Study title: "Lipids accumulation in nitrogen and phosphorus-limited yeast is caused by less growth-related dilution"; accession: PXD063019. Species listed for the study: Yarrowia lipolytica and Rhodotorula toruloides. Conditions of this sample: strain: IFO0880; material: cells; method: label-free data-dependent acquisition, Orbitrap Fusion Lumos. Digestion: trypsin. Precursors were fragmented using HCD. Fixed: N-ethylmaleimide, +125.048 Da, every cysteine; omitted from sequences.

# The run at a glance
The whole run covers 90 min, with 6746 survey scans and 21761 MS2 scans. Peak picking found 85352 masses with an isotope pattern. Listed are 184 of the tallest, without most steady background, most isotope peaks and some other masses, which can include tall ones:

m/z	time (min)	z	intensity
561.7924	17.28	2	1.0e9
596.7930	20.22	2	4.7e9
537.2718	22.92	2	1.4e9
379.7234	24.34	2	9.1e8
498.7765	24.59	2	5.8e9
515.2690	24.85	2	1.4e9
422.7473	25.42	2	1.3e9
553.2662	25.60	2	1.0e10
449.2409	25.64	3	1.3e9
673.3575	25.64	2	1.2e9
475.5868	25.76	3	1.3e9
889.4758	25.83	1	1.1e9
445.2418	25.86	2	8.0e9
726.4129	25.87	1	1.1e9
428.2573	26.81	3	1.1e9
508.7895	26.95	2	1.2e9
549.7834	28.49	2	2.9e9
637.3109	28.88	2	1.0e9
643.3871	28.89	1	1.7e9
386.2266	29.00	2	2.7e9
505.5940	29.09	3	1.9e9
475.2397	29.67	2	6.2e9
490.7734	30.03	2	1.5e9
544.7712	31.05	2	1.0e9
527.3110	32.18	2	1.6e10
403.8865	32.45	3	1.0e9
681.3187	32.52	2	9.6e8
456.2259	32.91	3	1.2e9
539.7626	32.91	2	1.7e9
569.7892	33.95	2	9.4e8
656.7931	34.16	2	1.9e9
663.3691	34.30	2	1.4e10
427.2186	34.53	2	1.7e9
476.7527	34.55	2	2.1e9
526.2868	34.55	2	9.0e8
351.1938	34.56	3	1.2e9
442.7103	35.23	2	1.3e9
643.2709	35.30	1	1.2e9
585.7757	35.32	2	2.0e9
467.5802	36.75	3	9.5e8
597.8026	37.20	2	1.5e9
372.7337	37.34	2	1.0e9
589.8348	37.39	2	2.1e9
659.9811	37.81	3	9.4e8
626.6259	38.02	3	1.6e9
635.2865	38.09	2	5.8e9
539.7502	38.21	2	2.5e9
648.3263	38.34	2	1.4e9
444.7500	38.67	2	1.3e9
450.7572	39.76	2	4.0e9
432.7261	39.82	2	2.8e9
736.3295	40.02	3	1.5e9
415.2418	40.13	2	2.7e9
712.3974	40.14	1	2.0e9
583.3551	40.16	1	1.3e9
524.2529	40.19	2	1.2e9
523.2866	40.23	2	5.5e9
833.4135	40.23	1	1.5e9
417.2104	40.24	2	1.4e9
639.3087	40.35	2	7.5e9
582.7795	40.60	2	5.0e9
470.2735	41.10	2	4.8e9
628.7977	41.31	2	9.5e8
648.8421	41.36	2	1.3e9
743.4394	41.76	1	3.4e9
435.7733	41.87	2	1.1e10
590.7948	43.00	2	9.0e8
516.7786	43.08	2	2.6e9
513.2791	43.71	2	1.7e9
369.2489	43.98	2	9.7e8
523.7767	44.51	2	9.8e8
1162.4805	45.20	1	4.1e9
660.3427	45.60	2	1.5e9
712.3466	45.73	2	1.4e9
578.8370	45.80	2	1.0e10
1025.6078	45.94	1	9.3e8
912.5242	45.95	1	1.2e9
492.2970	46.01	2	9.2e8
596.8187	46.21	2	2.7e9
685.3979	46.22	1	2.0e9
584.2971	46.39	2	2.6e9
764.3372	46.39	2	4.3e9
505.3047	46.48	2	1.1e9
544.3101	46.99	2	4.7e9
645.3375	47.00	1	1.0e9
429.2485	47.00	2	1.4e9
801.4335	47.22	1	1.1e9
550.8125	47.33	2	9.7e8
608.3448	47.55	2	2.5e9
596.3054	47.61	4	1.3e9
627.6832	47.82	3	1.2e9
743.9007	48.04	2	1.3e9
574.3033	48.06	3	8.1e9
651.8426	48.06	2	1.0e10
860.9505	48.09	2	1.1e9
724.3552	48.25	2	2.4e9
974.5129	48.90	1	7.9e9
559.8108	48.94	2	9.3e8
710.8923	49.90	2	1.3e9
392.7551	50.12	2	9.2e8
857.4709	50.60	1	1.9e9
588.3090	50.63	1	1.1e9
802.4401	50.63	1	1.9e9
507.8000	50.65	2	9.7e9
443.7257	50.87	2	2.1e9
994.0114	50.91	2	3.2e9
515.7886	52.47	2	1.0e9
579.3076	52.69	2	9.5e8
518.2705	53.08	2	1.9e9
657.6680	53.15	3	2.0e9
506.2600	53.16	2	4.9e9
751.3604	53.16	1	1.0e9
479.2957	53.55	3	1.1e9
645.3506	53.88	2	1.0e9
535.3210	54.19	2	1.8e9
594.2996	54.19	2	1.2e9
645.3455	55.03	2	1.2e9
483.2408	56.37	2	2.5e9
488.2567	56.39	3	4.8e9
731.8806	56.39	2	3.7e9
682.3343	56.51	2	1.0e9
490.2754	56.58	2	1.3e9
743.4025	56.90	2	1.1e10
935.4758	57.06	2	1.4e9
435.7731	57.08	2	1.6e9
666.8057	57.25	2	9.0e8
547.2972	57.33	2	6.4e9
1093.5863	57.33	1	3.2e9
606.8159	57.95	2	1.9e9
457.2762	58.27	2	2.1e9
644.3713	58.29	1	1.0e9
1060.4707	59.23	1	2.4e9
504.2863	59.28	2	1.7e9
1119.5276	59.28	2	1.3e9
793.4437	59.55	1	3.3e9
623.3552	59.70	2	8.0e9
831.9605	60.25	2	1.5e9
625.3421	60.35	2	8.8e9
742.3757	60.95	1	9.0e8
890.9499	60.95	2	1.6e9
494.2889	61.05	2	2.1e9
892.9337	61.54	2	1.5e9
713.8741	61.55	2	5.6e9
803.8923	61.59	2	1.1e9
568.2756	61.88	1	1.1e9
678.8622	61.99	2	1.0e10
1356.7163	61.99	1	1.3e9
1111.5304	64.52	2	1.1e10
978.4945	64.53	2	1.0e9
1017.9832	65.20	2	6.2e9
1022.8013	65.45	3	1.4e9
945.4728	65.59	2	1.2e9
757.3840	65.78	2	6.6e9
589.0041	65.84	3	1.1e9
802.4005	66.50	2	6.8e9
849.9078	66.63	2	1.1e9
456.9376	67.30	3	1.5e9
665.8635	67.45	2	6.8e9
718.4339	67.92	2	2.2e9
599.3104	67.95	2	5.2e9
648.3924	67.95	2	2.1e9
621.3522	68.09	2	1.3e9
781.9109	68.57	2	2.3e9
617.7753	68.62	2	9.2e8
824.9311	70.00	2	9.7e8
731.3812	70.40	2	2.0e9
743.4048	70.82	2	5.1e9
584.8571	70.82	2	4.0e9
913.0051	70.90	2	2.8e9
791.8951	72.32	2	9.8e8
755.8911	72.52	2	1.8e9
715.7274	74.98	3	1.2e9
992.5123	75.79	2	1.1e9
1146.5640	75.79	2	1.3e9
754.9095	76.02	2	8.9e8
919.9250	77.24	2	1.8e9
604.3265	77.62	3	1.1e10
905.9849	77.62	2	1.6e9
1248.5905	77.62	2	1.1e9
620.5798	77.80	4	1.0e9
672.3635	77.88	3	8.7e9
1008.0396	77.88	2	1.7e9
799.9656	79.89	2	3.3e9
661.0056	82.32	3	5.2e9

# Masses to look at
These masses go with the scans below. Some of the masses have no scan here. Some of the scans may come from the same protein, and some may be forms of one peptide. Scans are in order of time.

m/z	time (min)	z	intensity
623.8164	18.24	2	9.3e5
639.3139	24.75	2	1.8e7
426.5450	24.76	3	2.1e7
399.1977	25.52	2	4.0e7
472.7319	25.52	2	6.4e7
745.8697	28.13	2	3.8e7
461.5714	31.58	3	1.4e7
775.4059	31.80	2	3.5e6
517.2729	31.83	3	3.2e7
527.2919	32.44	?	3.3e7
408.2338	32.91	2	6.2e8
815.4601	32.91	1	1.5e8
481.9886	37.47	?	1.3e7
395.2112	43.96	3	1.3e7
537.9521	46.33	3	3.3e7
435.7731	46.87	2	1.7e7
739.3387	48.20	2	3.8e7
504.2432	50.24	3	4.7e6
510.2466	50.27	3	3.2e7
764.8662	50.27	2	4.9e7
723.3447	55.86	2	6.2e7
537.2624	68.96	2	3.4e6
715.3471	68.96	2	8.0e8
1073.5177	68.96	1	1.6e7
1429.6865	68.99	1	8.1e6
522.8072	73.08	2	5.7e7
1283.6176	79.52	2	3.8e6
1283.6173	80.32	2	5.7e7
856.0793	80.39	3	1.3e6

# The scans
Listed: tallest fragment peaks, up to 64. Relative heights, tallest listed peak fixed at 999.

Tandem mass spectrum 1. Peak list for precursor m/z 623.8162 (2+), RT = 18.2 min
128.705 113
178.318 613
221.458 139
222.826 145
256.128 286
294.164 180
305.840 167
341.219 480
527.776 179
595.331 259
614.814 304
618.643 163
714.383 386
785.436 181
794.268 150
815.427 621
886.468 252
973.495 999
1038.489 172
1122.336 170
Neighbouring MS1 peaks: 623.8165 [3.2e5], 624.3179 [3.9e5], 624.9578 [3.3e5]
Match: SSVSATTSNAPPK - 0.90
What each peak is:
* 973.495 = y10
* 815.427 = y8
* 341.219 = y3
* 714.383 = y7
* 614.814 = p-H2O²⁺
* 256.128 = b3-H2O
* 886.468 = y9
* 527.776 = y11-H2O²⁺

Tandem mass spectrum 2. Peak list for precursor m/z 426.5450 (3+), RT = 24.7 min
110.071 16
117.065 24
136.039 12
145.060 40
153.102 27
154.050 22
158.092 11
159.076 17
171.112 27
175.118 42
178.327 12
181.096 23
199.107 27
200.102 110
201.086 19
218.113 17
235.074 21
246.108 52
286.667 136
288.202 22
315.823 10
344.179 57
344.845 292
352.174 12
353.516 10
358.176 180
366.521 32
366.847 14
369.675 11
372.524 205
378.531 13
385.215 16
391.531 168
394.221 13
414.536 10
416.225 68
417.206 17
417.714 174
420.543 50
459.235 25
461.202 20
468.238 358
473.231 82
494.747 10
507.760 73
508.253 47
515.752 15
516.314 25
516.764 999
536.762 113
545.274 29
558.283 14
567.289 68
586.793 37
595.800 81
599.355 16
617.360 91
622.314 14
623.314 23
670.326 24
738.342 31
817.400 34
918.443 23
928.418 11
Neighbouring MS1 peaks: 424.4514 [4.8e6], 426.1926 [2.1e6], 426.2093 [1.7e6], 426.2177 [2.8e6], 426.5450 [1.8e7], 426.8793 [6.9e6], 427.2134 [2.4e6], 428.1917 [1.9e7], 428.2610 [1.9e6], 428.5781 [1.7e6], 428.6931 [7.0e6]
Match: SGTPTFDRPGSR - 0.99
What each peak is:
* 516.764 = y9²⁺
* 468.238 = y8²⁺
* 344.845 = y9³⁺
* 417.714 = y7²⁺
* 286.667 = y5²⁺
* 200.102 = y4-NH3²⁺
* 595.800 = y11²⁺
* 507.760 = y9-H2O²⁺
* 416.225 = y4
* 567.289 = y10²⁺
* 344.179 = y6²⁺
* 246.108 = b3
* 420.543 = p-H2O³⁺
* 508.253 = y9-NH3²⁺
* 175.118 = y1
* 145.060 = b2
* 586.793 = y11-H2O²⁺
* 817.400 = y7-NH3
* 199.107 = int. TP
* 171.112 = int. TP-CO
* 459.235 = y8-H2O²⁺
* 117.065 = a2
* 670.326 = y6-NH3
* 181.096 = int. TP-H2O
* 918.443 = y8-NH3
* 461.202 = int. PTFD
* 159.076 = int. GT
* 218.113 = a3
* 558.283 = y10-H2O²⁺
* 158.092 = y1-NH3

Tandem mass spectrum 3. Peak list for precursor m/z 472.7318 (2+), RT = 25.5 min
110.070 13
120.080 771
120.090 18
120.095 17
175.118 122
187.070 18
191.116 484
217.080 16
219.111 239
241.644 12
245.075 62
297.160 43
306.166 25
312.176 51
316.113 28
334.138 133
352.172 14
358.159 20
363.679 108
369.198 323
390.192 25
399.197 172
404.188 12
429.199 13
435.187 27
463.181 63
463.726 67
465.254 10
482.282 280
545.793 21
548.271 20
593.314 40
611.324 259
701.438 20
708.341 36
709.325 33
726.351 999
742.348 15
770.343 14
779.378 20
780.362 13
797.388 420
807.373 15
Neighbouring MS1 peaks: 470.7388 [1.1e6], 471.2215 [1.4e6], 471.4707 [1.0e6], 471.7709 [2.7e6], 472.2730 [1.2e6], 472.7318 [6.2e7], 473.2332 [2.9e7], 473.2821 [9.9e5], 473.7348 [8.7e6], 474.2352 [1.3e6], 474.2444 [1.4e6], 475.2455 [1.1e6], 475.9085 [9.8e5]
Match: FADELGHR - 0.99
What each peak is:
* 726.351 = y6
* 120.080 = imm F
* 191.116 = a2
* 797.388 = y7
* 369.198 = y3
* 482.282 = y4
* 611.324 = y5
* 219.111 = b2
* 399.197 = y7²⁺
* 334.138 = b3
* 175.118 = y1
* 363.679 = y6²⁺
* 463.726 = p-H2O²⁺
* 463.181 = b4
* 245.075 = int. DE
* 312.176 = y2
* 297.160 = y5-H2O²⁺
* 593.314 = y5-H2O
* 708.341 = y6-H2O
* 709.325 = y6-NH3
* 316.113 = int. ADE
* 435.187 = a4
* 306.166 = y5²⁺
* 390.192 = y7-H2O²⁺
* 358.159 = int. DEL
* 779.378 = y7-H2O
* 187.070 = int. AD
* 217.080 = int. DE-CO
* 742.348 = a7
* 770.343 = b7
* 352.172 = y3-NH3
* 780.362 = y7-NH3
* 110.070 = imm H
* 429.199 = int. ADEL
* 241.644 = y4²⁺
* 465.254 = y4-NH3

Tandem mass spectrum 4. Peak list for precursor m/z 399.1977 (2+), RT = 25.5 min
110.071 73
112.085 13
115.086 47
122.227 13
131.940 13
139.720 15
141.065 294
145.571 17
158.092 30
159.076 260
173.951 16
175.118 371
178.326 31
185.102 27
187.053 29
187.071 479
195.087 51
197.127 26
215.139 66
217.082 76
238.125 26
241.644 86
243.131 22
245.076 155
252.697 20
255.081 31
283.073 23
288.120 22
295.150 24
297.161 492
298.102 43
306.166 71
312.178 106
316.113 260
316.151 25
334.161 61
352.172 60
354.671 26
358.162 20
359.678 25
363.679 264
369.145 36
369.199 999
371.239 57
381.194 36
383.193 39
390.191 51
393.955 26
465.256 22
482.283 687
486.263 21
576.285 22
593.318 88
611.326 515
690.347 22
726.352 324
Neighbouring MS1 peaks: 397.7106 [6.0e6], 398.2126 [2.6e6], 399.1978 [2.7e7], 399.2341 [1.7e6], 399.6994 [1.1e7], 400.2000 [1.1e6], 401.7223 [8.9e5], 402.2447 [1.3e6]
Compared with scan 3, this peptide measures about 147.07 Da lighter. The two peak together, so the shorter may have broken off the longer in the ion source. The peaks in common include that scan's y2, y3, y4, y4²⁺, y5, y5²⁺, y6 and y6²⁺. Moved by the same mass: that scan's b3 to 187.071 (b2 here), b4 to 316.113 (b3 here).
Match: ADELGHR - 0.99
What each peak is:
* 369.199 = y3
* 482.283 = y4
* 611.326 = y5
* 297.161 = y5-H2O²⁺
* 187.071 = b2
* 175.118 = y1
* 726.352 = y6
* 363.679 = y6²⁺
* 159.076 = a2
* 316.113 = b3
* 245.076 = int. DE
* 312.178 = y2
* 593.318 = y5-H2O
* 241.644 = y4²⁺
* 217.082 = int. DE-CO
* 110.071 = imm H
* 306.166 = y5²⁺
* 215.139 = int. EL-CO
* 352.172 = y3-NH3
* 195.087 = int. GH
* 390.191 = p-H2O²⁺
* 298.102 = b3-H2O
* 158.092 = y1-NH3
* 354.671 = y6-H2O²⁺
* 295.150 = y2-NH3
* 288.120 = a3
* 243.131 = int. EL
* 465.256 = y4-NH3
* 358.162 = int. DEL
* 112.085 = imm R-NH3

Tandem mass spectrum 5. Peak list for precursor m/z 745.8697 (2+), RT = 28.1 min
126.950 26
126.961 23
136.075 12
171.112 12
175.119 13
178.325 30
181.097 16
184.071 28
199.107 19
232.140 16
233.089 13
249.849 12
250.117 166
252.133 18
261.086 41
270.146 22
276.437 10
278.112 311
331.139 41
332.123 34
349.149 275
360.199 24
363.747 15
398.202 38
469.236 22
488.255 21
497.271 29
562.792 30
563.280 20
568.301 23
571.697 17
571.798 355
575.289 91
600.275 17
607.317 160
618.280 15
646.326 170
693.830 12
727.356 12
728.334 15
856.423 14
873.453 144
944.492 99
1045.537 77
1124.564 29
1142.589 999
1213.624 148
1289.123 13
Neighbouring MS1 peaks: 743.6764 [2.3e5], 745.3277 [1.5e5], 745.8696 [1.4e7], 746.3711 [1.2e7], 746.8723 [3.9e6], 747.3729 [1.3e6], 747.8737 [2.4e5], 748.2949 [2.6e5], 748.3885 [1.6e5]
Match: NYAPTAQVASQQGR - 0.99
What each peak is:
* 1142.589 = y11
* 571.798 = y11²⁺
* 278.112 = b2
* 349.149 = b3
* 646.326 = y6
* 250.117 = a2
* 607.317 = y12²⁺
* 1213.624 = y12
* 873.453 = y8
* 944.492 = y9
* 575.289 = y5
* 1045.537 = y10
* 331.139 = b3-H2O
* 261.086 = b2-NH3
* 398.202 = int. PTAQ
* 332.123 = b3-NH3
* 562.792 = y11-H2O²⁺
* 497.271 = int. PTAQV
* 360.199 = y3
* 270.146 = int. APT
* 488.255 = y4
* 563.280 = y11-NH3²⁺
* 199.107 = int. PT
* 252.133 = int. APT-H2O
* 600.275 = b6-H2O
* 181.097 = int. PT-H2O
* 232.140 = y2
* 728.334 = b7-H2O
* 856.423 = y8-NH3
* 175.119 = y1
* 136.075 = imm Y
* 171.112 = int. VA

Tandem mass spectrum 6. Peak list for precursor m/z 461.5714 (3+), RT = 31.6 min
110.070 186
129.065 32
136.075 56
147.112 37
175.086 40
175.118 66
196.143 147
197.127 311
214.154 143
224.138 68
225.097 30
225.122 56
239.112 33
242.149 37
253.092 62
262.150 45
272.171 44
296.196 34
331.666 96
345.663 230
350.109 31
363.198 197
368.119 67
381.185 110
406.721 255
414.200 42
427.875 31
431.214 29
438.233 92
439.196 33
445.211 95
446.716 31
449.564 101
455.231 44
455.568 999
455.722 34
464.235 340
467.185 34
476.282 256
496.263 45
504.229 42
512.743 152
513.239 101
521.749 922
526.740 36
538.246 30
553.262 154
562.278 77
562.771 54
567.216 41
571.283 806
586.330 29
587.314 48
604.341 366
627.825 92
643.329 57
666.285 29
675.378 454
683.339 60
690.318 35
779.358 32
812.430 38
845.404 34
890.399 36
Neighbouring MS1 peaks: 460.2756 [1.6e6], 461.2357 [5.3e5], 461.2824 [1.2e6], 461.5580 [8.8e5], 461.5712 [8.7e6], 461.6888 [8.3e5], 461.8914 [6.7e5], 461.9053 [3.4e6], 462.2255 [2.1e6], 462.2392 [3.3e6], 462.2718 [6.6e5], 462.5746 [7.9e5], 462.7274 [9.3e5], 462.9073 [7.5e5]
Match: QLVDDHAQLTSR - 0.99
What each peak is:
* 455.568 = p-H2O³⁺
* 521.749 = y9²⁺
* 675.378 = y6
* 604.341 = y5
* 464.235 = y8²⁺
* 476.282 = y4
* 406.721 = y7²⁺
* 345.663 = b6-H2O²⁺
* 363.198 = y3
* 110.070 = imm H
* 553.262 = b5-H2O
* 512.743 = y9-H2O²⁺
* 214.154 = a2
* 381.185 = b7-H2O²⁺
* 513.239 = y9-NH3²⁺
* 445.211 = b8-H2O²⁺
* 438.233 = b4-H2O
* 627.825 = y11²⁺
* 562.278 = y10-H2O²⁺
* 224.138 = b2-H2O
* 368.119 = int. DDH
* 175.118 = y1
* 253.092 = int. DH
* 225.122 = b2-NH3
* 562.771 = y10-NH3²⁺
* 587.314 = y5-NH3
* 262.150 = y2
* 455.231 = y8-H2O²⁺
* 812.430 = y7
* 242.149 = b2
* 890.399 = b8-NH3
* 690.318 = b6-H2O
* 467.185 = int. VDDH
* 455.722 = y8-NH3²⁺
* 225.097 = int. DH-CO
* 586.330 = y5-H2O

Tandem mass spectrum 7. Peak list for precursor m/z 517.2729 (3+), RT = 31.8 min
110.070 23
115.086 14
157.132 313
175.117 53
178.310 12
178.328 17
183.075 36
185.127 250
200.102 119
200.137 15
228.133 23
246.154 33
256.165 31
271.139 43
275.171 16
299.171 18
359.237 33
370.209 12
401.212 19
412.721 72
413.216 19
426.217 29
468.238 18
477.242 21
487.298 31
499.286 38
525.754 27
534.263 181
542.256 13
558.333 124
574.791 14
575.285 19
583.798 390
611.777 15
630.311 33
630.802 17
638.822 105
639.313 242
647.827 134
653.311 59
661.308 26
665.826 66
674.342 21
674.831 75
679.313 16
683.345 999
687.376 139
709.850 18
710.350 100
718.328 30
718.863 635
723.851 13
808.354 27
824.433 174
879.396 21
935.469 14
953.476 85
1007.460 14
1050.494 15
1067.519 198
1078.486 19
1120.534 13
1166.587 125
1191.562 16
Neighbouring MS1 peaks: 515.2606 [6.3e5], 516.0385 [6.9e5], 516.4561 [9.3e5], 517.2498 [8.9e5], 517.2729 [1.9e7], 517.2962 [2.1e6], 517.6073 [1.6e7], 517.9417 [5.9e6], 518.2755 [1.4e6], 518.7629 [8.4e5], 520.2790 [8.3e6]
Match: LAAQVNEHEAQLAR - 0.99
What each peak is:
* 683.345 = y12²⁺
* 718.863 = y13²⁺
* 583.798 = y10²⁺
* 157.132 = a2
* 185.127 = b2
* 639.313 = y11-NH3²⁺
* 1067.519 = y9
* 534.263 = y9²⁺
* 824.433 = y7
* 687.376 = y6
* 647.827 = y11²⁺
* 1166.587 = y10
* 558.333 = y5
* 200.102 = int. AQ
* 638.822 = y11-H2O²⁺
* 710.350 = y13-NH3²⁺
* 953.476 = y8
* 674.831 = y12-NH3²⁺
* 412.721 = y7²⁺
* 175.117 = y1
* 271.139 = int. AAQ
* 359.237 = y3
* 246.154 = y2
* 256.165 = b3
* 487.298 = y4
* 525.754 = y9-NH3²⁺
* 228.133 = int. QV
* 110.070 = imm H
* 477.242 = y8²⁺
* 674.342 = y12-H2O²⁺
* 575.285 = y10-NH3²⁺
* 299.171 = int. AQV
* 468.238 = y8-H2O²⁺
* 1191.562 = b11
* 1050.494 = y9-NH3
* 200.137 = int. QV-CO
* 574.791 = y10-H2O²⁺
* 935.469 = y8-H2O
* 370.209 = int. AAQV

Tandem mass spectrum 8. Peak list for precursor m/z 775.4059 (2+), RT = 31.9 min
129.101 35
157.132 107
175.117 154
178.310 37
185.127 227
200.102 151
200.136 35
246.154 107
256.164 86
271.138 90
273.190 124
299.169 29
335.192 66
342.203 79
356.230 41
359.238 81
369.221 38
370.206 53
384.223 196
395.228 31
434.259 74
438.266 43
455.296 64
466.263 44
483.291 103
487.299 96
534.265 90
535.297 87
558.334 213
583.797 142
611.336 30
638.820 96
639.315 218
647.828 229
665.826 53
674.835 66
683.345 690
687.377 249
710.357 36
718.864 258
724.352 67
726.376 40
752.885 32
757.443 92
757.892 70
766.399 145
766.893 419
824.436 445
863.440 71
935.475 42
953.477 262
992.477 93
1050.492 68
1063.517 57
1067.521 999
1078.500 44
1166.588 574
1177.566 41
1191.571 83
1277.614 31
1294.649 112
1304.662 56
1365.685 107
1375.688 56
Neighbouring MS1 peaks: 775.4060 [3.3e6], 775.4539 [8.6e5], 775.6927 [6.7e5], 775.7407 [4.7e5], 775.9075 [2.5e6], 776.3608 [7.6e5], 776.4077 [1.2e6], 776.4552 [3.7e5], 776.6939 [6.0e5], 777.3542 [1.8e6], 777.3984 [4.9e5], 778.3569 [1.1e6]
The same neutral mass as scan 7, at another charge and at about the same time. The peaks in common include that scan's y8, y9, y9²⁺, y10, y10²⁺, y11²⁺, y12²⁺ and y13²⁺.
Match: LAAQVNEHEAQLAR - 0.99
What each peak is:
* 1067.521 = y9
* 683.345 = y12²⁺
* 1166.588 = y10
* 824.436 = y7
* 766.893 = p-NH3²⁺
* 953.477 = y8
* 718.864 = y13²⁺
* 687.377 = y6
* 647.828 = y11²⁺
* 185.127 = b2
* 639.315 = y11-NH3²⁺
* 558.334 = y5
* 384.223 = b4
* 175.117 = y1
* 200.102 = int. AQ
* 766.399 = p-H2O²⁺
* 583.797 = y10²⁺
* 1294.649 = y11
* 246.154 = y2
* 1365.685 = y12
* 157.132 = a2
* 483.291 = b5
* 487.299 = y4
* 638.820 = y11-H2O²⁺
* 992.477 = b9
* 534.265 = y9²⁺
* 271.138 = int. AAQ
* 256.164 = b3
* 1191.571 = b11
* 359.238 = y3
* 863.440 = b8
* 1050.492 = y9-NH3
* 674.835 = y12-NH3²⁺
* 455.296 = a5
* 1063.517 = b10
* 1375.688 = b13
* 1304.662 = b12
* 370.206 = int. AAQV
* 466.263 = b5-NH3
* 935.475 = y8-H2O
* 356.230 = a4
* 726.376 = b7
* 710.357 = y13-NH3²⁺
* 1277.614 = y11-NH3
* 299.169 = int. AQV

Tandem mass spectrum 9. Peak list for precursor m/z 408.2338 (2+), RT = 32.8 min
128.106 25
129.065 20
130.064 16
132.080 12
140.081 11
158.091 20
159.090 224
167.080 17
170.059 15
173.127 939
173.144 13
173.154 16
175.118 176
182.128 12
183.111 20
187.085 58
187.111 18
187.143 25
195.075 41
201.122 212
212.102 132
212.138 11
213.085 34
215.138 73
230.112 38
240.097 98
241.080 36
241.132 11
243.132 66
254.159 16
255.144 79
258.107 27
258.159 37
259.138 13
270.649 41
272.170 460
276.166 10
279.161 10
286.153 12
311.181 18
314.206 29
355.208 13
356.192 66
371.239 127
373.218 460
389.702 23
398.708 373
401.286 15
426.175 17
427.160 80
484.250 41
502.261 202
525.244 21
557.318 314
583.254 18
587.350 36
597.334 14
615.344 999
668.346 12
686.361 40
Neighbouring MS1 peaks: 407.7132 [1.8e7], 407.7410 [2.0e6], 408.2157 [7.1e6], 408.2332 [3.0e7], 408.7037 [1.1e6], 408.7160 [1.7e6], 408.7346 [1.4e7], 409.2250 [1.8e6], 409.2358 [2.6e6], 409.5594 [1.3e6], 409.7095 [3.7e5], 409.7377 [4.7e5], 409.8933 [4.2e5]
Match: SILEPTR - 0.99
What each peak is:
* 615.344 = y5
* 173.127 = a2
* 373.218 = y3
* 201.122 = b2
* 502.261 = y4
* 175.118 = y1
* 215.138 = int. LE-CO
* 356.192 = y3-NH3
* 243.132 = int. LE
* 484.250 = y4-H2O
* 314.206 = b3
* 183.111 = b2-H2O
* 158.091 = y1-NH3
* 597.334 = y5-H2O
* 259.138 = y2-NH3
* 355.208 = y3-H2O
* 276.166 = y2

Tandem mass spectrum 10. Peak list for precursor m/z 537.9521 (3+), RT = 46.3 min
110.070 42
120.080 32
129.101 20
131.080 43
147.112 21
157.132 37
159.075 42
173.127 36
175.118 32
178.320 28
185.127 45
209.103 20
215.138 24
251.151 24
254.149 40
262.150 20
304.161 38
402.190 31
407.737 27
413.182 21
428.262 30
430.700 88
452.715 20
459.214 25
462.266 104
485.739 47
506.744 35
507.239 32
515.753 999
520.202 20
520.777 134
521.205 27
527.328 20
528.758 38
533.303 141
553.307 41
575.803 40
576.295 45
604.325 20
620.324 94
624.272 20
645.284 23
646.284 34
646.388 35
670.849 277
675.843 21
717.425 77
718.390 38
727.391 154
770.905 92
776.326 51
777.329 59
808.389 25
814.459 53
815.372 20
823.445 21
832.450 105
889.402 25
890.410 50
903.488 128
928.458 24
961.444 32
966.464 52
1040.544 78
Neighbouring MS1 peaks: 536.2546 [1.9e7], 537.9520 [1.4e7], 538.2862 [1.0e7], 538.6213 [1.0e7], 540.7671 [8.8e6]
Match: ASLTAQHADALASLSR - 0.99
What each peak is:
* 670.849 = y13²⁺
* 727.391 = y14²⁺
* 533.303 = y5
* 520.777 = y10²⁺
* 903.488 = y9
* 832.450 = y8
* 462.266 = y4
* 620.324 = y12²⁺
* 770.905 = y15²⁺
* 1040.544 = y10
* 717.425 = y7
* 966.464 = b10
* 185.127 = int. AL
* 576.295 = y11-NH3²⁺
* 131.080 = a2
* 159.075 = b2
* 110.070 = imm H
* 254.149 = b3-H2O
* 718.390 = y14-H2O²⁺
* 157.132 = int. AL-CO
* 646.388 = y6
* 175.118 = y1
* 215.138 = int. LT
* 262.150 = y2
* 209.103 = int. HA

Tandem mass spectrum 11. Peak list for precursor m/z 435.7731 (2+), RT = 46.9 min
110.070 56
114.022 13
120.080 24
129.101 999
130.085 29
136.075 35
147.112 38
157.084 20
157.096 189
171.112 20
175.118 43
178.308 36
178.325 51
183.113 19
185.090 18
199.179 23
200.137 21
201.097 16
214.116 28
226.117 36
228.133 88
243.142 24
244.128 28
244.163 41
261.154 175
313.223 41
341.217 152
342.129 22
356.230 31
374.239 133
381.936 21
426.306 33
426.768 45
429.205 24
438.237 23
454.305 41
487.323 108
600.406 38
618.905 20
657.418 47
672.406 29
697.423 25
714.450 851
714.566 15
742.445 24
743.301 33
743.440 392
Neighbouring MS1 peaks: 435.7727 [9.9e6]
Match: GVGGLLINK - 0.99
What each peak is:
* 129.101 = a2
* 714.450 = y7
* 157.096 = b2
* 261.154 = y2
* 341.217 = int. LIN
* 374.239 = y3
* 487.323 = y4
* 228.133 = int. IN
* 657.418 = y6
* 426.768 = p-H2O²⁺
* 244.163 = y4²⁺
* 147.112 = y1
* 600.406 = y5
* 356.230 = y3-H2O
* 130.085 = y1-NH3
* 244.128 = y2-NH3
* 214.116 = b3
* 697.423 = y7-NH3
* 243.142 = y2-H2O
* 200.137 = int. IN-CO
* 171.112 = int. GL

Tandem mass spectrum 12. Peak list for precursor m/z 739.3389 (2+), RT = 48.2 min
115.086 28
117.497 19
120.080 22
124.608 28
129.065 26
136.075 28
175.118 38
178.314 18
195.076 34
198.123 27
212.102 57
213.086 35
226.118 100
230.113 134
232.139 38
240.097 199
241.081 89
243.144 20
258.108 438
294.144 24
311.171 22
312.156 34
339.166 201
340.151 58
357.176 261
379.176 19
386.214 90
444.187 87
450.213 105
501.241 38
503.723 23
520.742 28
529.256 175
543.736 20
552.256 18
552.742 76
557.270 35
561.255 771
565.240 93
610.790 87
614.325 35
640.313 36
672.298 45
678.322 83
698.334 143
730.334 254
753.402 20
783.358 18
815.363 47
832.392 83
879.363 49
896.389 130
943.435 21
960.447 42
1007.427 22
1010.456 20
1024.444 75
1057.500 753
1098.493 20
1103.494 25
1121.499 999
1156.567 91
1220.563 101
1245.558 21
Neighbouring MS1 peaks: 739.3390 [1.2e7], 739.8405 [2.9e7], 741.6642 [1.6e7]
Match: QEVPQW(+31.99)LDAM(+15.99)GR - 0.90
What each peak is:
* 1121.499 = y9
* 561.255 = y9²⁺
* 1057.500 = y9-CH4SO
* 258.108 = b2
* 357.176 = b3
* 730.334 = p-H2O²⁺
* 339.166 = b3-H2O
* 240.097 = b2-H2O
* 529.256 = y9-CH4SO²⁺
* 230.113 = a2
* 896.389 = y7
* 450.213 = y4
* 1220.563 = y10
* 226.118 = int. PQ
* 565.240 = y5
* 1156.567 = y10-CH4SO
* 386.214 = y4-CH4SO
* 241.081 = b2-NH3
* 610.790 = y10²⁺
* 444.187 = int. PQW(+31.99)
* 832.392 = y7-CH4SO
* 678.322 = y6
* 552.742 = y9-NH3²⁺
* 1024.444 = y8
* 340.151 = b3-NH3
* 879.363 = y7-NH3
* 672.298 = int. PQW(+31.99)LD
* 960.447 = y8-CH4SO
* 175.118 = y1
* 232.139 = y2
* 501.241 = y5-CH4SO
* 557.270 = int. PQW(+31.99)L
* 614.325 = y6-CH4SO
* 198.123 = int. PQ-CO
* 1103.494 = y9-H2O
* 503.723 = y8-H2O²⁺
* 1007.427 = y8-NH3
* 1010.456 = b8-H2O
* 379.176 = y3
* 552.256 = y9-H2O²⁺

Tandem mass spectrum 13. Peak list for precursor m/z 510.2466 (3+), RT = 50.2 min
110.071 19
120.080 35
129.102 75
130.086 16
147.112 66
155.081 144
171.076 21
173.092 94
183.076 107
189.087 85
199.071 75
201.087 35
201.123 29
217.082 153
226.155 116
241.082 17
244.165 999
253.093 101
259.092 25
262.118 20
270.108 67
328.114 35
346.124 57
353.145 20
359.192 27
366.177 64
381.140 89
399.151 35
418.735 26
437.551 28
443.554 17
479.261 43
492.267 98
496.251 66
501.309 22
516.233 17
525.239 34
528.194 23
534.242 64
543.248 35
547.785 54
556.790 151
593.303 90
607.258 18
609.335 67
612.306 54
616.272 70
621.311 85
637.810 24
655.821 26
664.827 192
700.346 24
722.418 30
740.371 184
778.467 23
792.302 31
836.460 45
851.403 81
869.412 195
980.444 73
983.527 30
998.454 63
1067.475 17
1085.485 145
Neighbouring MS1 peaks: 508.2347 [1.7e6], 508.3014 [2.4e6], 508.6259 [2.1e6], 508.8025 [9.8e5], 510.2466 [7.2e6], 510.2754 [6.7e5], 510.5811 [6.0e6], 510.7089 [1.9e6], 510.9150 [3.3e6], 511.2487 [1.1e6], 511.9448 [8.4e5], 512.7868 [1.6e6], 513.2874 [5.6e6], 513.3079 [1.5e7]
Match: EASEEFNLLHDPK - 0.99
What each peak is:
* 244.165 = y2
* 664.827 = y11²⁺
* 217.082 = int. SE
* 556.790 = y9²⁺
* 226.155 = y2-H2O
* 183.076 = b2-H2O
* 253.093 = int. HD
* 492.267 = y8²⁺
* 173.092 = a2
* 189.087 = int. SE-CO
* 621.311 = y10²⁺
* 199.071 = int. SE-H2O
* 129.102 = y1-H2O
* 609.335 = y5
* 270.108 = b3-H2O
* 496.251 = y4
* 147.112 = y1
* 366.177 = int. LHD
* 346.124 = int. SEE
* 612.306 = y10-H2O²⁺
* 547.785 = y9-H2O²⁺
* 836.460 = y7
* 479.261 = int. LLHD
* 120.080 = imm F
* 399.151 = b4-H2O
* 328.114 = int. SEE-H2O
* 201.087 = b2
* 722.418 = y6
* 983.527 = y8
* 359.192 = y3
* 655.821 = y11-H2O²⁺
* 418.735 = y7²⁺
* 259.092 = int. EE
* 700.346 = y12²⁺
* 528.194 = b5-H2O
* 262.118 = int. FN
* 110.071 = imm H
* 443.554 = y11³⁺
* 241.082 = int. EE-H2O
* 130.086 = y1-NH3

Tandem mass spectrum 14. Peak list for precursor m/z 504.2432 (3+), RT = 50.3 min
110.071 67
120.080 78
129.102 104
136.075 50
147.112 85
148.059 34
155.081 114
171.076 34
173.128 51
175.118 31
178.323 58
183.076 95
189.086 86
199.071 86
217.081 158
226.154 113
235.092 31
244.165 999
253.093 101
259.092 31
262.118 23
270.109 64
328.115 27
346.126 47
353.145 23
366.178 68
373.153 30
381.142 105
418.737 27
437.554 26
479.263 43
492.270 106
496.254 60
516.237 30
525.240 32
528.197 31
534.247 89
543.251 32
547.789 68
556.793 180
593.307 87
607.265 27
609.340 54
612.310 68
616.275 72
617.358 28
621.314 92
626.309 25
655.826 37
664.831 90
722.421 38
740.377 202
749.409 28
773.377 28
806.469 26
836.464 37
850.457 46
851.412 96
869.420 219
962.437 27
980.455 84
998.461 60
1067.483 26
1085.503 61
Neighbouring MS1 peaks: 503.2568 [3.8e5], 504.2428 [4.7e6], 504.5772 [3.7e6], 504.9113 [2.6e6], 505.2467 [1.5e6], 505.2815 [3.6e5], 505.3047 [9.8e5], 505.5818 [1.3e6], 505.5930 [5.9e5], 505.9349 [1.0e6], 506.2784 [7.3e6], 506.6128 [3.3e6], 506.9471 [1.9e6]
Against scan 13, the neutral mass is about 18.01 Da lighter. Shared peaks include that scan's y5, y6, y7, y7²⁺, y8²⁺, y9²⁺, y10²⁺ and y11²⁺. Moved by the same mass: that scan's b2 to 183.076.
Match: (-18.01)-EASEEFNLLHDPK - 0.70
What each peak is:
* 244.165 = y2
* 556.793 = y9²⁺
* 217.081 = int. SE
* 155.081 = a2
* 226.154 = y2-H2O
* 492.270 = y8²⁺
* 381.142 = b4-H2O
* 129.102 = y1-H2O
* 253.093 = int. HD
* 183.076 = b2
* 621.314 = y10²⁺
* 664.831 = y11²⁺
* 189.086 = int. SE-CO
* 199.071 = int. SE-H2O
* 147.112 = y1
* 120.080 = imm F
* 547.789 = y9-H2O²⁺
* 366.178 = int. LHD
* 612.310 = y10-H2O²⁺
* 110.071 = imm H
* 270.109 = b3
* 496.254 = y4
* 609.340 = y5
* 346.126 = int. SEE
* 479.263 = int. LLHD
* 722.421 = y6
* 655.826 = y11-H2O²⁺
* 836.464 = y7
* 259.092 = int. EE
* 528.197 = b5
* 328.115 = int. SEE-H2O
* 418.737 = y7²⁺
* 262.118 = int. FN

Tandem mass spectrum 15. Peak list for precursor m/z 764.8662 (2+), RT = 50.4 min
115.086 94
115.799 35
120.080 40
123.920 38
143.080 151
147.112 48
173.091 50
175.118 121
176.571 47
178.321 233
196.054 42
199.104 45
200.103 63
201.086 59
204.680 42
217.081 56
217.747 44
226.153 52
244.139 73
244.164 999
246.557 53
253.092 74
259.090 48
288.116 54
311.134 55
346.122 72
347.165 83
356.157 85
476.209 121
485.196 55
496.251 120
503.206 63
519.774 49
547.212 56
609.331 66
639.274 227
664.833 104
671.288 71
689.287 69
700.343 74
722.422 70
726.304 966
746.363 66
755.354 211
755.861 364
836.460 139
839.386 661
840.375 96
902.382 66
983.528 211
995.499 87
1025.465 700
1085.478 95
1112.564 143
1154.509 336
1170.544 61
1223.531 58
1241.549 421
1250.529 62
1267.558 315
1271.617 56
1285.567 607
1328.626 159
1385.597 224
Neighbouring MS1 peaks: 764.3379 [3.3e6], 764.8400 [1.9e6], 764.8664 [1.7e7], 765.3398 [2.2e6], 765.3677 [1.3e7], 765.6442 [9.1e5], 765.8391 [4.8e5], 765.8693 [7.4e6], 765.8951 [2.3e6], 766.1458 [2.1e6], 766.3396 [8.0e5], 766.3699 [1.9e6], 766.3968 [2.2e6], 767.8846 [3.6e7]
The same neutral mass as scan 13, at another charge and at about the same time. The peaks in common include scan 13's y2, y4, y5, y6, y7, y8, y11²⁺ and y12²⁺.
Match: EASEEFNLLHDPK - 0.99
What each peak is:
* 244.164 = y2
* 1285.567 = b11
* 755.861 = p-H2O²⁺
* 1267.558 = b11-H2O
* 983.528 = y8
* 1328.626 = y11
* 1112.564 = y9
* 836.460 = y7
* 496.251 = y4
* 664.833 = y11²⁺
* 700.343 = y12²⁺
* 346.122 = int. SEE
* 722.422 = y6
* 902.382 = b8-H2O
* 609.331 = y5
* 1170.544 = b10
* 201.086 = b2
* 288.116 = b3
* 226.153 = y2-H2O
* 173.091 = a2
* 147.112 = y1
* 120.080 = imm F

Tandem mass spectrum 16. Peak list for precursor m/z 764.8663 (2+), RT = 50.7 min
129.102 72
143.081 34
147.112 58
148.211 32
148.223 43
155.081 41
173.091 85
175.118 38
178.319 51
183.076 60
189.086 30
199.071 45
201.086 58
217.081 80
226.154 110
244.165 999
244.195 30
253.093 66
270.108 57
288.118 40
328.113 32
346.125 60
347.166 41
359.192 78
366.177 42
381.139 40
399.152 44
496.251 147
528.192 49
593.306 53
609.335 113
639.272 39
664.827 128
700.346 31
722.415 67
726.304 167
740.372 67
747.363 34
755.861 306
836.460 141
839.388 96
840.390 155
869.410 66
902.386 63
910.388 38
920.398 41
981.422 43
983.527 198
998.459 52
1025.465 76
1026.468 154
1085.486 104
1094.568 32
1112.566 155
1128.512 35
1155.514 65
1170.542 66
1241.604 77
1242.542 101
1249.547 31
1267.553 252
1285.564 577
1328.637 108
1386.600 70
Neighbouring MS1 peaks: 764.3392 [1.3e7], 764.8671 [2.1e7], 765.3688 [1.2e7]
Same neutral mass as scan 13, at another charge. Recurring here: that scan's y3, y4, y5, y6, y7, y8, y11²⁺ and y12²⁺.
Match: EASEEFNLLHDPK - 0.99
What each peak is:
* 244.165 = y2
* 1285.564 = b11
* 755.861 = p-H2O²⁺
* 1267.553 = b11-H2O
* 983.527 = y8
* 1112.566 = y9
* 496.251 = y4
* 836.460 = y7
* 664.827 = y11²⁺
* 609.335 = y5
* 226.154 = y2-H2O
* 1328.637 = y11
* 173.091 = a2
* 217.081 = int. SE
* 359.192 = y3
* 1241.604 = y10
* 129.102 = y1-H2O
* 722.415 = y6
* 1170.542 = b10
* 253.093 = int. HD
* 902.386 = b8-H2O
* 346.125 = int. SEE
* 183.076 = b2-H2O
* 147.112 = y1
* 201.086 = b2
* 270.108 = b3-H2O
* 528.192 = b5-H2O
* 199.071 = int. SE-H2O
* 399.152 = b4-H2O
* 366.177 = int. LHD
* 920.398 = b8
* 288.118 = b3
* 328.113 = int. SEE-H2O
* 1094.568 = y9-H2O
* 700.346 = y12²⁺
* 189.086 = int. SE-CO

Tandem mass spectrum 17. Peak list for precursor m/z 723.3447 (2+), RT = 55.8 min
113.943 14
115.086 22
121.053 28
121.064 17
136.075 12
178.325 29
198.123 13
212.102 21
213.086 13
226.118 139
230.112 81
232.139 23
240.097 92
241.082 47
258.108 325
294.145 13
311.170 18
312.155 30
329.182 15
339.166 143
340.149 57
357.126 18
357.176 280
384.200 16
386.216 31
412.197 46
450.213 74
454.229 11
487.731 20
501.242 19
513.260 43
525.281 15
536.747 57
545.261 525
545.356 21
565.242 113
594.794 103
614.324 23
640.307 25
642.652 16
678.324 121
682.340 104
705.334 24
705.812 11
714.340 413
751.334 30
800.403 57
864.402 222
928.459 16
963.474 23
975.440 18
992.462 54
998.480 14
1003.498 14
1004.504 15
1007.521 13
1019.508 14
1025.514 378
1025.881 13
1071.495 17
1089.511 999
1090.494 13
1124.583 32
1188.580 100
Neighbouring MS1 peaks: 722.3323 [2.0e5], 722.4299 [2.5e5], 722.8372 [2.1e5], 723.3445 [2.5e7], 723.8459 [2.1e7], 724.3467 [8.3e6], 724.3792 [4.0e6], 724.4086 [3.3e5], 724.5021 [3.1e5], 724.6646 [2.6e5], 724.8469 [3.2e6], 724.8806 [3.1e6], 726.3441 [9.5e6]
Relative to scan 12, this peptide measures about 31.99 Da lighter. Recurring here: scan 12's b2, b3, y2, y4, y5 and y6. Moved by the same mass, divided by the ion's charge: that scan's y7 to 864.402, y8 to 992.462, y9 to 1089.511, y9²⁺ to 545.261, y10 to 1188.580.
Match: QEVPQWLDAM(+15.99)GR - 0.99
What each peak is:
* 1089.511 = y9
* 545.261 = y9²⁺
* 714.340 = p-H2O²⁺
* 1025.514 = y9-CH4SO
* 258.108 = b2
* 357.176 = b3
* 864.402 = y7
* 339.166 = b3-H2O
* 226.118 = int. PQ
* 678.324 = y6
* 565.242 = y5
* 594.794 = y10²⁺
* 1188.580 = y10
* 240.097 = b2-H2O
* 230.112 = a2
* 450.213 = y4
* 800.403 = y7-CH4SO
* 340.149 = b3-NH3
* 536.747 = y9-NH3²⁺
* 992.462 = y8
* 241.082 = b2-NH3
* 412.197 = int. PQW
* 513.260 = y9-CH4SO²⁺
* 1124.583 = y10-CH4SO
* 386.216 = y4-CH4SO
* 751.334 = b6-NH3
* 640.307 = int. PQWLD
* 232.139 = y2
* 614.324 = y6-CH4SO
* 487.731 = y8-H2O²⁺
* 501.242 = y5-CH4SO
* 975.440 = y8-NH3
* 1071.495 = y9-H2O
* 928.459 = y8-CH4SO
* 329.182 = a3
* 525.281 = int. PQWL
* 198.123 = int. PQ-CO
* 454.229 = b4

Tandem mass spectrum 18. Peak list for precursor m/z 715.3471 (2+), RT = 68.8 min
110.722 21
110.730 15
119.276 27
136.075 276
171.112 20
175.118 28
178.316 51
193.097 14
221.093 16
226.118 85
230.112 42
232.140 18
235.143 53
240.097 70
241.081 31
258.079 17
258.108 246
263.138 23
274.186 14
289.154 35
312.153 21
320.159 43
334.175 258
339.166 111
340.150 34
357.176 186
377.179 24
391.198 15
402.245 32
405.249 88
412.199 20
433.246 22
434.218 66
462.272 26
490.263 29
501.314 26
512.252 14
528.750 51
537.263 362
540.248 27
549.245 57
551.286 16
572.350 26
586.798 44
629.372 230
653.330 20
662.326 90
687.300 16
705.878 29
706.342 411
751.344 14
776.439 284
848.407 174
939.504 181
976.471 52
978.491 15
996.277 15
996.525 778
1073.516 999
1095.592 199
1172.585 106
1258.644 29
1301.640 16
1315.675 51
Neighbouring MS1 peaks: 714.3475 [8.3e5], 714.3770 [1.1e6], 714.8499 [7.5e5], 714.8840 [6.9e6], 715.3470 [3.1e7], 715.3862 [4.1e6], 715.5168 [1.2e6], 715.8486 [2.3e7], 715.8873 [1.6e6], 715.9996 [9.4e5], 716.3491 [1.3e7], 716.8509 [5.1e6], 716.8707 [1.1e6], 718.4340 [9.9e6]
Against scan 17, this peptide measures about 16.00 Da lighter. The peaks in common include scan 17's b2, b3 and y2. Shifted by that mass: scan 17's y4 to 434.218, y5 to 549.245, y6 to 662.326, y7 to 848.407, y8 to 976.471.
Match: QEVPQWLDAMGR - 0.99
What each peak is:
* 1073.516 = y9
* 706.342 = p-H2O²⁺
* 537.263 = y9²⁺
* 258.108 = b2
* 357.176 = b3
* 848.407 = y7
* 339.166 = b3-H2O
* 1172.585 = y10
* 662.326 = y6
* 226.118 = int. PQ
* 240.097 = b2-H2O
* 434.218 = y4
* 549.245 = y5
* 976.471 = y8
* 528.750 = y9-NH3²⁺
* 586.798 = y10²⁺
* 230.112 = a2
* 340.150 = b3-NH3
* 241.081 = b2-NH3
* 175.118 = y1
* 412.199 = int. PQW
* 232.140 = y2
* 1301.640 = y11
* 751.344 = b6-NH3

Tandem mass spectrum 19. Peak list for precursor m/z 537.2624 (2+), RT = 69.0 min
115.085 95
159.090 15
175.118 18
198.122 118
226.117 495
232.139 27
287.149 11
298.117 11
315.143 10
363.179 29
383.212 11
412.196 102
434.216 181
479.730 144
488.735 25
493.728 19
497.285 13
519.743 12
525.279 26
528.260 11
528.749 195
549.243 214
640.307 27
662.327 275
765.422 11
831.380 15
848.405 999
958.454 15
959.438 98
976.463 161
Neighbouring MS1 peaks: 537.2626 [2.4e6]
Against scan 18, this peptide measures about 356.17 Da lighter. The two peak together, so the shorter may have broken off the longer in the ion source. Shared peaks include that scan's y1, y2, y4, y5, y6, y7 and y8.
Match: PQWLDAMGR - 0.99
What each peak is:
* 848.405 = y7
* 226.117 = b2
* 662.327 = y6
* 549.243 = y5
* 528.749 = p-NH3²⁺
* 434.216 = y4
* 976.463 = y8
* 479.730 = y8-H2O²⁺
* 198.122 = a2
* 412.196 = b3
* 959.438 = y8-NH3
* 363.179 = y3
* 232.139 = y2
* 640.307 = b5
* 525.279 = b4
* 488.735 = y8²⁺
* 175.118 = y1
* 958.454 = y8-H2O
* 831.380 = y7-NH3
* 159.090 = imm W
* 497.285 = a4
* 528.260 = p-H2O²⁺
* 287.149 = int. QW-CO
* 315.143 = int. QW

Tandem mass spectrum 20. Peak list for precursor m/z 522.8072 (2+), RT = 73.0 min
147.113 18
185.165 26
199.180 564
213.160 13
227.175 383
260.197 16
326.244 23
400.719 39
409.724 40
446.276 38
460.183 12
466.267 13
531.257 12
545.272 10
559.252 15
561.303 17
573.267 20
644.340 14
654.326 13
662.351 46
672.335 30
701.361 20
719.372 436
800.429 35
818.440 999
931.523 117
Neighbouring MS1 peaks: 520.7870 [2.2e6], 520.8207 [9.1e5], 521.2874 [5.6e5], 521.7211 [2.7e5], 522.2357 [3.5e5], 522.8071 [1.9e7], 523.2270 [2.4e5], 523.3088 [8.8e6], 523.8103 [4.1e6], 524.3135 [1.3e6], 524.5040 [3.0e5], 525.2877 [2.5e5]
Match: LLVGTDWLK - 0.99
What each peak is:
* 818.440 = y7
* 199.180 = a2
* 719.372 = y6
* 227.175 = b2
* 931.523 = y8
* 662.351 = y5
* 409.724 = y7²⁺
* 400.719 = y7-H2O²⁺
* 446.276 = y3
* 800.429 = y7-H2O
* 185.165 = int. LV-CO
* 326.244 = b3
* 701.361 = y6-H2O
* 147.113 = y1
* 561.303 = y4
* 260.197 = y2
* 644.340 = y5-H2O
* 466.267 = y8²⁺
* 213.160 = int. LV
* 460.183 = int. GTDW

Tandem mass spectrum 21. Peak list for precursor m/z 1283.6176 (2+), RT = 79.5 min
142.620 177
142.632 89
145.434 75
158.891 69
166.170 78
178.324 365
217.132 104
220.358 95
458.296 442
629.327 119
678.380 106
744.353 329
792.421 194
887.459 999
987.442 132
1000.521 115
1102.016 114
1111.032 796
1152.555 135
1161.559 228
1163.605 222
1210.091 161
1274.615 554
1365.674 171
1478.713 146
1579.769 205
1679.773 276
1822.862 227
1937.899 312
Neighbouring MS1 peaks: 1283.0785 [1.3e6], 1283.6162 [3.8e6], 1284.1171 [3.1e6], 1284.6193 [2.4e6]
Match: FPTPSVDGADTLSDYIPQSAEISR - 0.90
What each peak is:
* 887.459 = y8
* 1111.032 = y21²⁺
* 1274.615 = p-H2O²⁺
* 744.353 = b7
* 1937.899 = y18
* 1679.773 = b16
* 1161.559 = y22²⁺
* 1822.862 = y17
* 1163.605 = y10
* 1579.769 = y14
* 1365.674 = y12
* 1210.091 = y23²⁺
* 1152.555 = y22-H2O²⁺
* 987.442 = b10
* 629.327 = b6
* 1102.016 = y21-H2O²⁺
* 217.132 = a2

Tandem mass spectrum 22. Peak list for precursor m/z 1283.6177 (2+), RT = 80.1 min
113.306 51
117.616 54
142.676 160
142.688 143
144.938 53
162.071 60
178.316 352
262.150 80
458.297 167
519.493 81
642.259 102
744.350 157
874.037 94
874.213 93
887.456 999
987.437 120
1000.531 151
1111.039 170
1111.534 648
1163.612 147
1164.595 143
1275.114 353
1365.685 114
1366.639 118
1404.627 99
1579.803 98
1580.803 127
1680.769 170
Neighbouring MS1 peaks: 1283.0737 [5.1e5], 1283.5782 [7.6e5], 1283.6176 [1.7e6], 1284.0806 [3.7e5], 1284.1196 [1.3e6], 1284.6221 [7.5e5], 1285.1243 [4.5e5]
The same precursor as scan 21. Shared peaks include that scan's b7, b10, y8, y10, y12 and y21²⁺.
Match: FPTPSVDGADTLSDYIPQSAEISR - 0.90
What each peak is:
* 887.456 = y8
* 1275.114 = p-NH3²⁺
* 1111.039 = y21²⁺
* 744.350 = b7
* 1000.531 = y9
* 1163.612 = y10
* 1580.803 = y14 iso1
* 987.437 = b10
* 1365.685 = y12
* 1579.803 = y14
* 262.150 = y2

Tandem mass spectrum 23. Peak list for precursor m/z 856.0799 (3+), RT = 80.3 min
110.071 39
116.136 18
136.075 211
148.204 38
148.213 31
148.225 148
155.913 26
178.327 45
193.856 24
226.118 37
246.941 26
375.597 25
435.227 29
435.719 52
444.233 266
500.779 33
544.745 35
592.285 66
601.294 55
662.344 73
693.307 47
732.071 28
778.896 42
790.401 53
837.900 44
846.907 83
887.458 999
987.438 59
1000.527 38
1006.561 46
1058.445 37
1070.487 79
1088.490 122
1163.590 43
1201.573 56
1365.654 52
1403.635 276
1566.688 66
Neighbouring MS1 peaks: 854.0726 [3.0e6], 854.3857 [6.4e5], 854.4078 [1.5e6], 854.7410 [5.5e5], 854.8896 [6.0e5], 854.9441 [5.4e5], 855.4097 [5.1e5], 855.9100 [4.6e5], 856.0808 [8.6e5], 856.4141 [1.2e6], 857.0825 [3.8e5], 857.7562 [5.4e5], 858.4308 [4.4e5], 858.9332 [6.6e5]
The same neutral mass as scan 21, in a different charge state. The peaks in common include that scan's b10, y8, y10 and y12.
Match: FPTPSVDGADTLSDYIPQSAEISR - 0.90
What each peak is:
* 887.458 = y8
* 1403.635 = b14
* 444.233 = y8²⁺
* 136.075 = imm Y
* 1088.490 = b11
* 1070.487 = b11-H2O
* 662.344 = y6
* 1566.688 = b15
* 987.438 = b10
* 1201.573 = b12
* 790.401 = y7
* 1365.654 = y12
* 435.719 = y8-NH3²⁺
* 1163.590 = y10
* 1000.527 = y9
* 226.118 = int. PQ
* 500.779 = y9²⁺
* 435.227 = y8-H2O²⁺

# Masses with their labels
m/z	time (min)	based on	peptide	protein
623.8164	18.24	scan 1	SSVSATTSNAPPK	NADH:ubiquinone reductase (non-electrogenic) (A0A061AL67)
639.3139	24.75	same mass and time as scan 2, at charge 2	SGTPTFDRPGSR	BY PROTMAP: gi|472587622|gb|EMS25118.1| kinesin family member 4/7/21/27 [Rhodosporidium toruloides NP11] gi|647398671|emb|CDR42794.1| RHTO0S07e04192g1_1 [Rhodosporidium toruloides] (A0A0K3CKY8)
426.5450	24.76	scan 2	SGTPTFDRPGSR	BY PROTMAP: gi|472587622|gb|EMS25118.1| kinesin family member 4/7/21/27 [Rhodosporidium toruloides NP11] gi|647398671|emb|CDR42794.1| RHTO0S07e04192g1_1 [Rhodosporidium toruloides] (A0A0K3CKY8)
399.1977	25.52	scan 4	ADELGHR	fumarate reductase (NADH) (A0A2S9ZWR0)
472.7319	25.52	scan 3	FADELGHR	fumarate reductase (NADH) (A0A2S9ZWR0)
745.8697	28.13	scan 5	NYAPTAQVASQQGR	NADH:ubiquinone reductase (non-electrogenic) (A0A061AL67)
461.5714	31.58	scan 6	QLVDDHAQLTSR	BY PROTMAP: gi|472587622|gb|EMS25118.1| kinesin family member 4/7/21/27 [Rhodosporidium toruloides NP11] gi|647398671|emb|CDR42794.1| RHTO0S07e04192g1_1 [Rhodosporidium toruloides] (A0A0K3CKY8)
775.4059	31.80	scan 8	LAAQVNEHEAQLAR	BY PROTMAP: gi|472587622|gb|EMS25118.1| kinesin family member 4/7/21/27 [Rhodosporidium toruloides NP11] gi|647398671|emb|CDR42794.1| RHTO0S07e04192g1_1 [Rhodosporidium toruloides] (A0A0K3CKY8)
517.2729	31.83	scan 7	LAAQVNEHEAQLAR	BY PROTMAP: gi|472587622|gb|EMS25118.1| kinesin family member 4/7/21/27 [Rhodosporidium toruloides NP11] gi|647398671|emb|CDR42794.1| RHTO0S07e04192g1_1 [Rhodosporidium toruloides] (A0A0K3CKY8)
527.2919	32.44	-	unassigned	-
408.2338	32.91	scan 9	SILEPTR	NADH:ubiquinone reductase (non-electrogenic) (A0A061AL67)
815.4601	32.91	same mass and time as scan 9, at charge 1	SILEPTR	NADH:ubiquinone reductase (non-electrogenic) (A0A061AL67)
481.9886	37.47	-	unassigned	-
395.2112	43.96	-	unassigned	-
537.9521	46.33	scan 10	ASLTAQHADALASLSR	BY PROTMAP: gi|472587622|gb|EMS25118.1| kinesin family member 4/7/21/27 [Rhodosporidium toruloides NP11] gi|647398671|emb|CDR42794.1| RHTO0S07e04192g1_1 [Rhodosporidium toruloides] (A0A0K3CKY8)
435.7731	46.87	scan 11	GVGGLLINK	fumarate reductase (NADH) (A0A2S9ZWR0)
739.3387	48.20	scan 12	QEVPQW(+31.99)LDAM(+15.99)GR	RNA helicase (A0A0K3CDW2)
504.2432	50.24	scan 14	(-18.01)-EASEEFNLLHDPK (uncertain)	fumarate reductase (NADH) (A0A2S9ZWR0), if the peptide is right
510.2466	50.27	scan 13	EASEEFNLLHDPK	fumarate reductase (NADH) (A0A2S9ZWR0)
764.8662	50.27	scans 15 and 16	EASEEFNLLHDPK	fumarate reductase (NADH) (A0A2S9ZWR0)
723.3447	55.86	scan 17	QEVPQWLDAM(+15.99)GR	RNA helicase (A0A0K3CDW2)
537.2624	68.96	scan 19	PQWLDAMGR	RNA helicase (A0A0K3CDW2)
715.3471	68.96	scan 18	QEVPQWLDAMGR	RNA helicase (A0A0K3CDW2)
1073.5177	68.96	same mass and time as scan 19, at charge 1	PQWLDAMGR	RNA helicase (A0A0K3CDW2)
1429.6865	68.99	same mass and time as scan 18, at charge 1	QEVPQWLDAMGR	RNA helicase (A0A0K3CDW2)
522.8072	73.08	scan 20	LLVGTDWLK	NADH:ubiquinone reductase (non-electrogenic) (A0A061AL67)
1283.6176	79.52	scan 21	FPTPSVDGADTLSDYIPQSAEISR	BY PROTMAP: gi|472584647|gb|EMS22233.1| chromatin remodelling complex ATPase chain ISW1 [Rhodosporidium toruloides NP11] gi|647399247|emb|CDR43812.1| RHTO0S08e06172g1_1 [Rhodosporidium toruloides] (A0A0K3CEV6)
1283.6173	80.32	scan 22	FPTPSVDGADTLSDYIPQSAEISR	BY PROTMAP: gi|472584647|gb|EMS22233.1| chromatin remodelling complex ATPase chain ISW1 [Rhodosporidium toruloides NP11] gi|647399247|emb|CDR43812.1| RHTO0S08e06172g1_1 [Rhodosporidium toruloides] (A0A0K3CEV6)
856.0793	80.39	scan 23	FPTPSVDGADTLSDYIPQSAEISR	BY PROTMAP: gi|472584647|gb|EMS22233.1| chromatin remodelling complex ATPase chain ISW1 [Rhodosporidium toruloides NP11] gi|647399247|emb|CDR43812.1| RHTO0S08e06172g1_1 [Rhodosporidium toruloides] (A0A0K3CEV6)

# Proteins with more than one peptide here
- Scans 1, 5, 9 and 20: 4 peptides of NADH:ubiquinone reductase (non-electrogenic) (RHTO0S_03e08020g, A0A061AL67). These scans cover residues 70-82, 197-203, 464-477 and 578-586 of its 597 residues.
- Scans 2, 6, 7, 8 and 10: 4 peptides of BY PROTMAP: gi|472587622|gb|EMS25118.1| kinesin family member 4/7/21/27 [Rhodosporidium toruloides NP11] gi|647398671|emb|CDR42794.1| RHTO0S07e04192g1_1 [Rhodosporidium toruloides] (FGENESH: predicted gene_7.112, A0A0K3CKY8). These scans cover residues 317-328, 1411-1422, 1738-1753 and 2114-2127 of its 2243 residues.
- Scans 3, 4, 11, 13, 15 and 16: 4 peptides of fumarate reductase (NADH) (AAT19DRAFT_11420, A0A2S9ZWR0). These scans cover residues 272-280, 285-292 and 603-615 of its 631 residues. Scan 14 may belong here too.
- Scans 12, 17, 18 and 19: 2 peptides of RNA helicase (FGENESH: predicted gene_2.381, A0A0K3CDW2). These scans cover residues 559-570 of its 659 residues.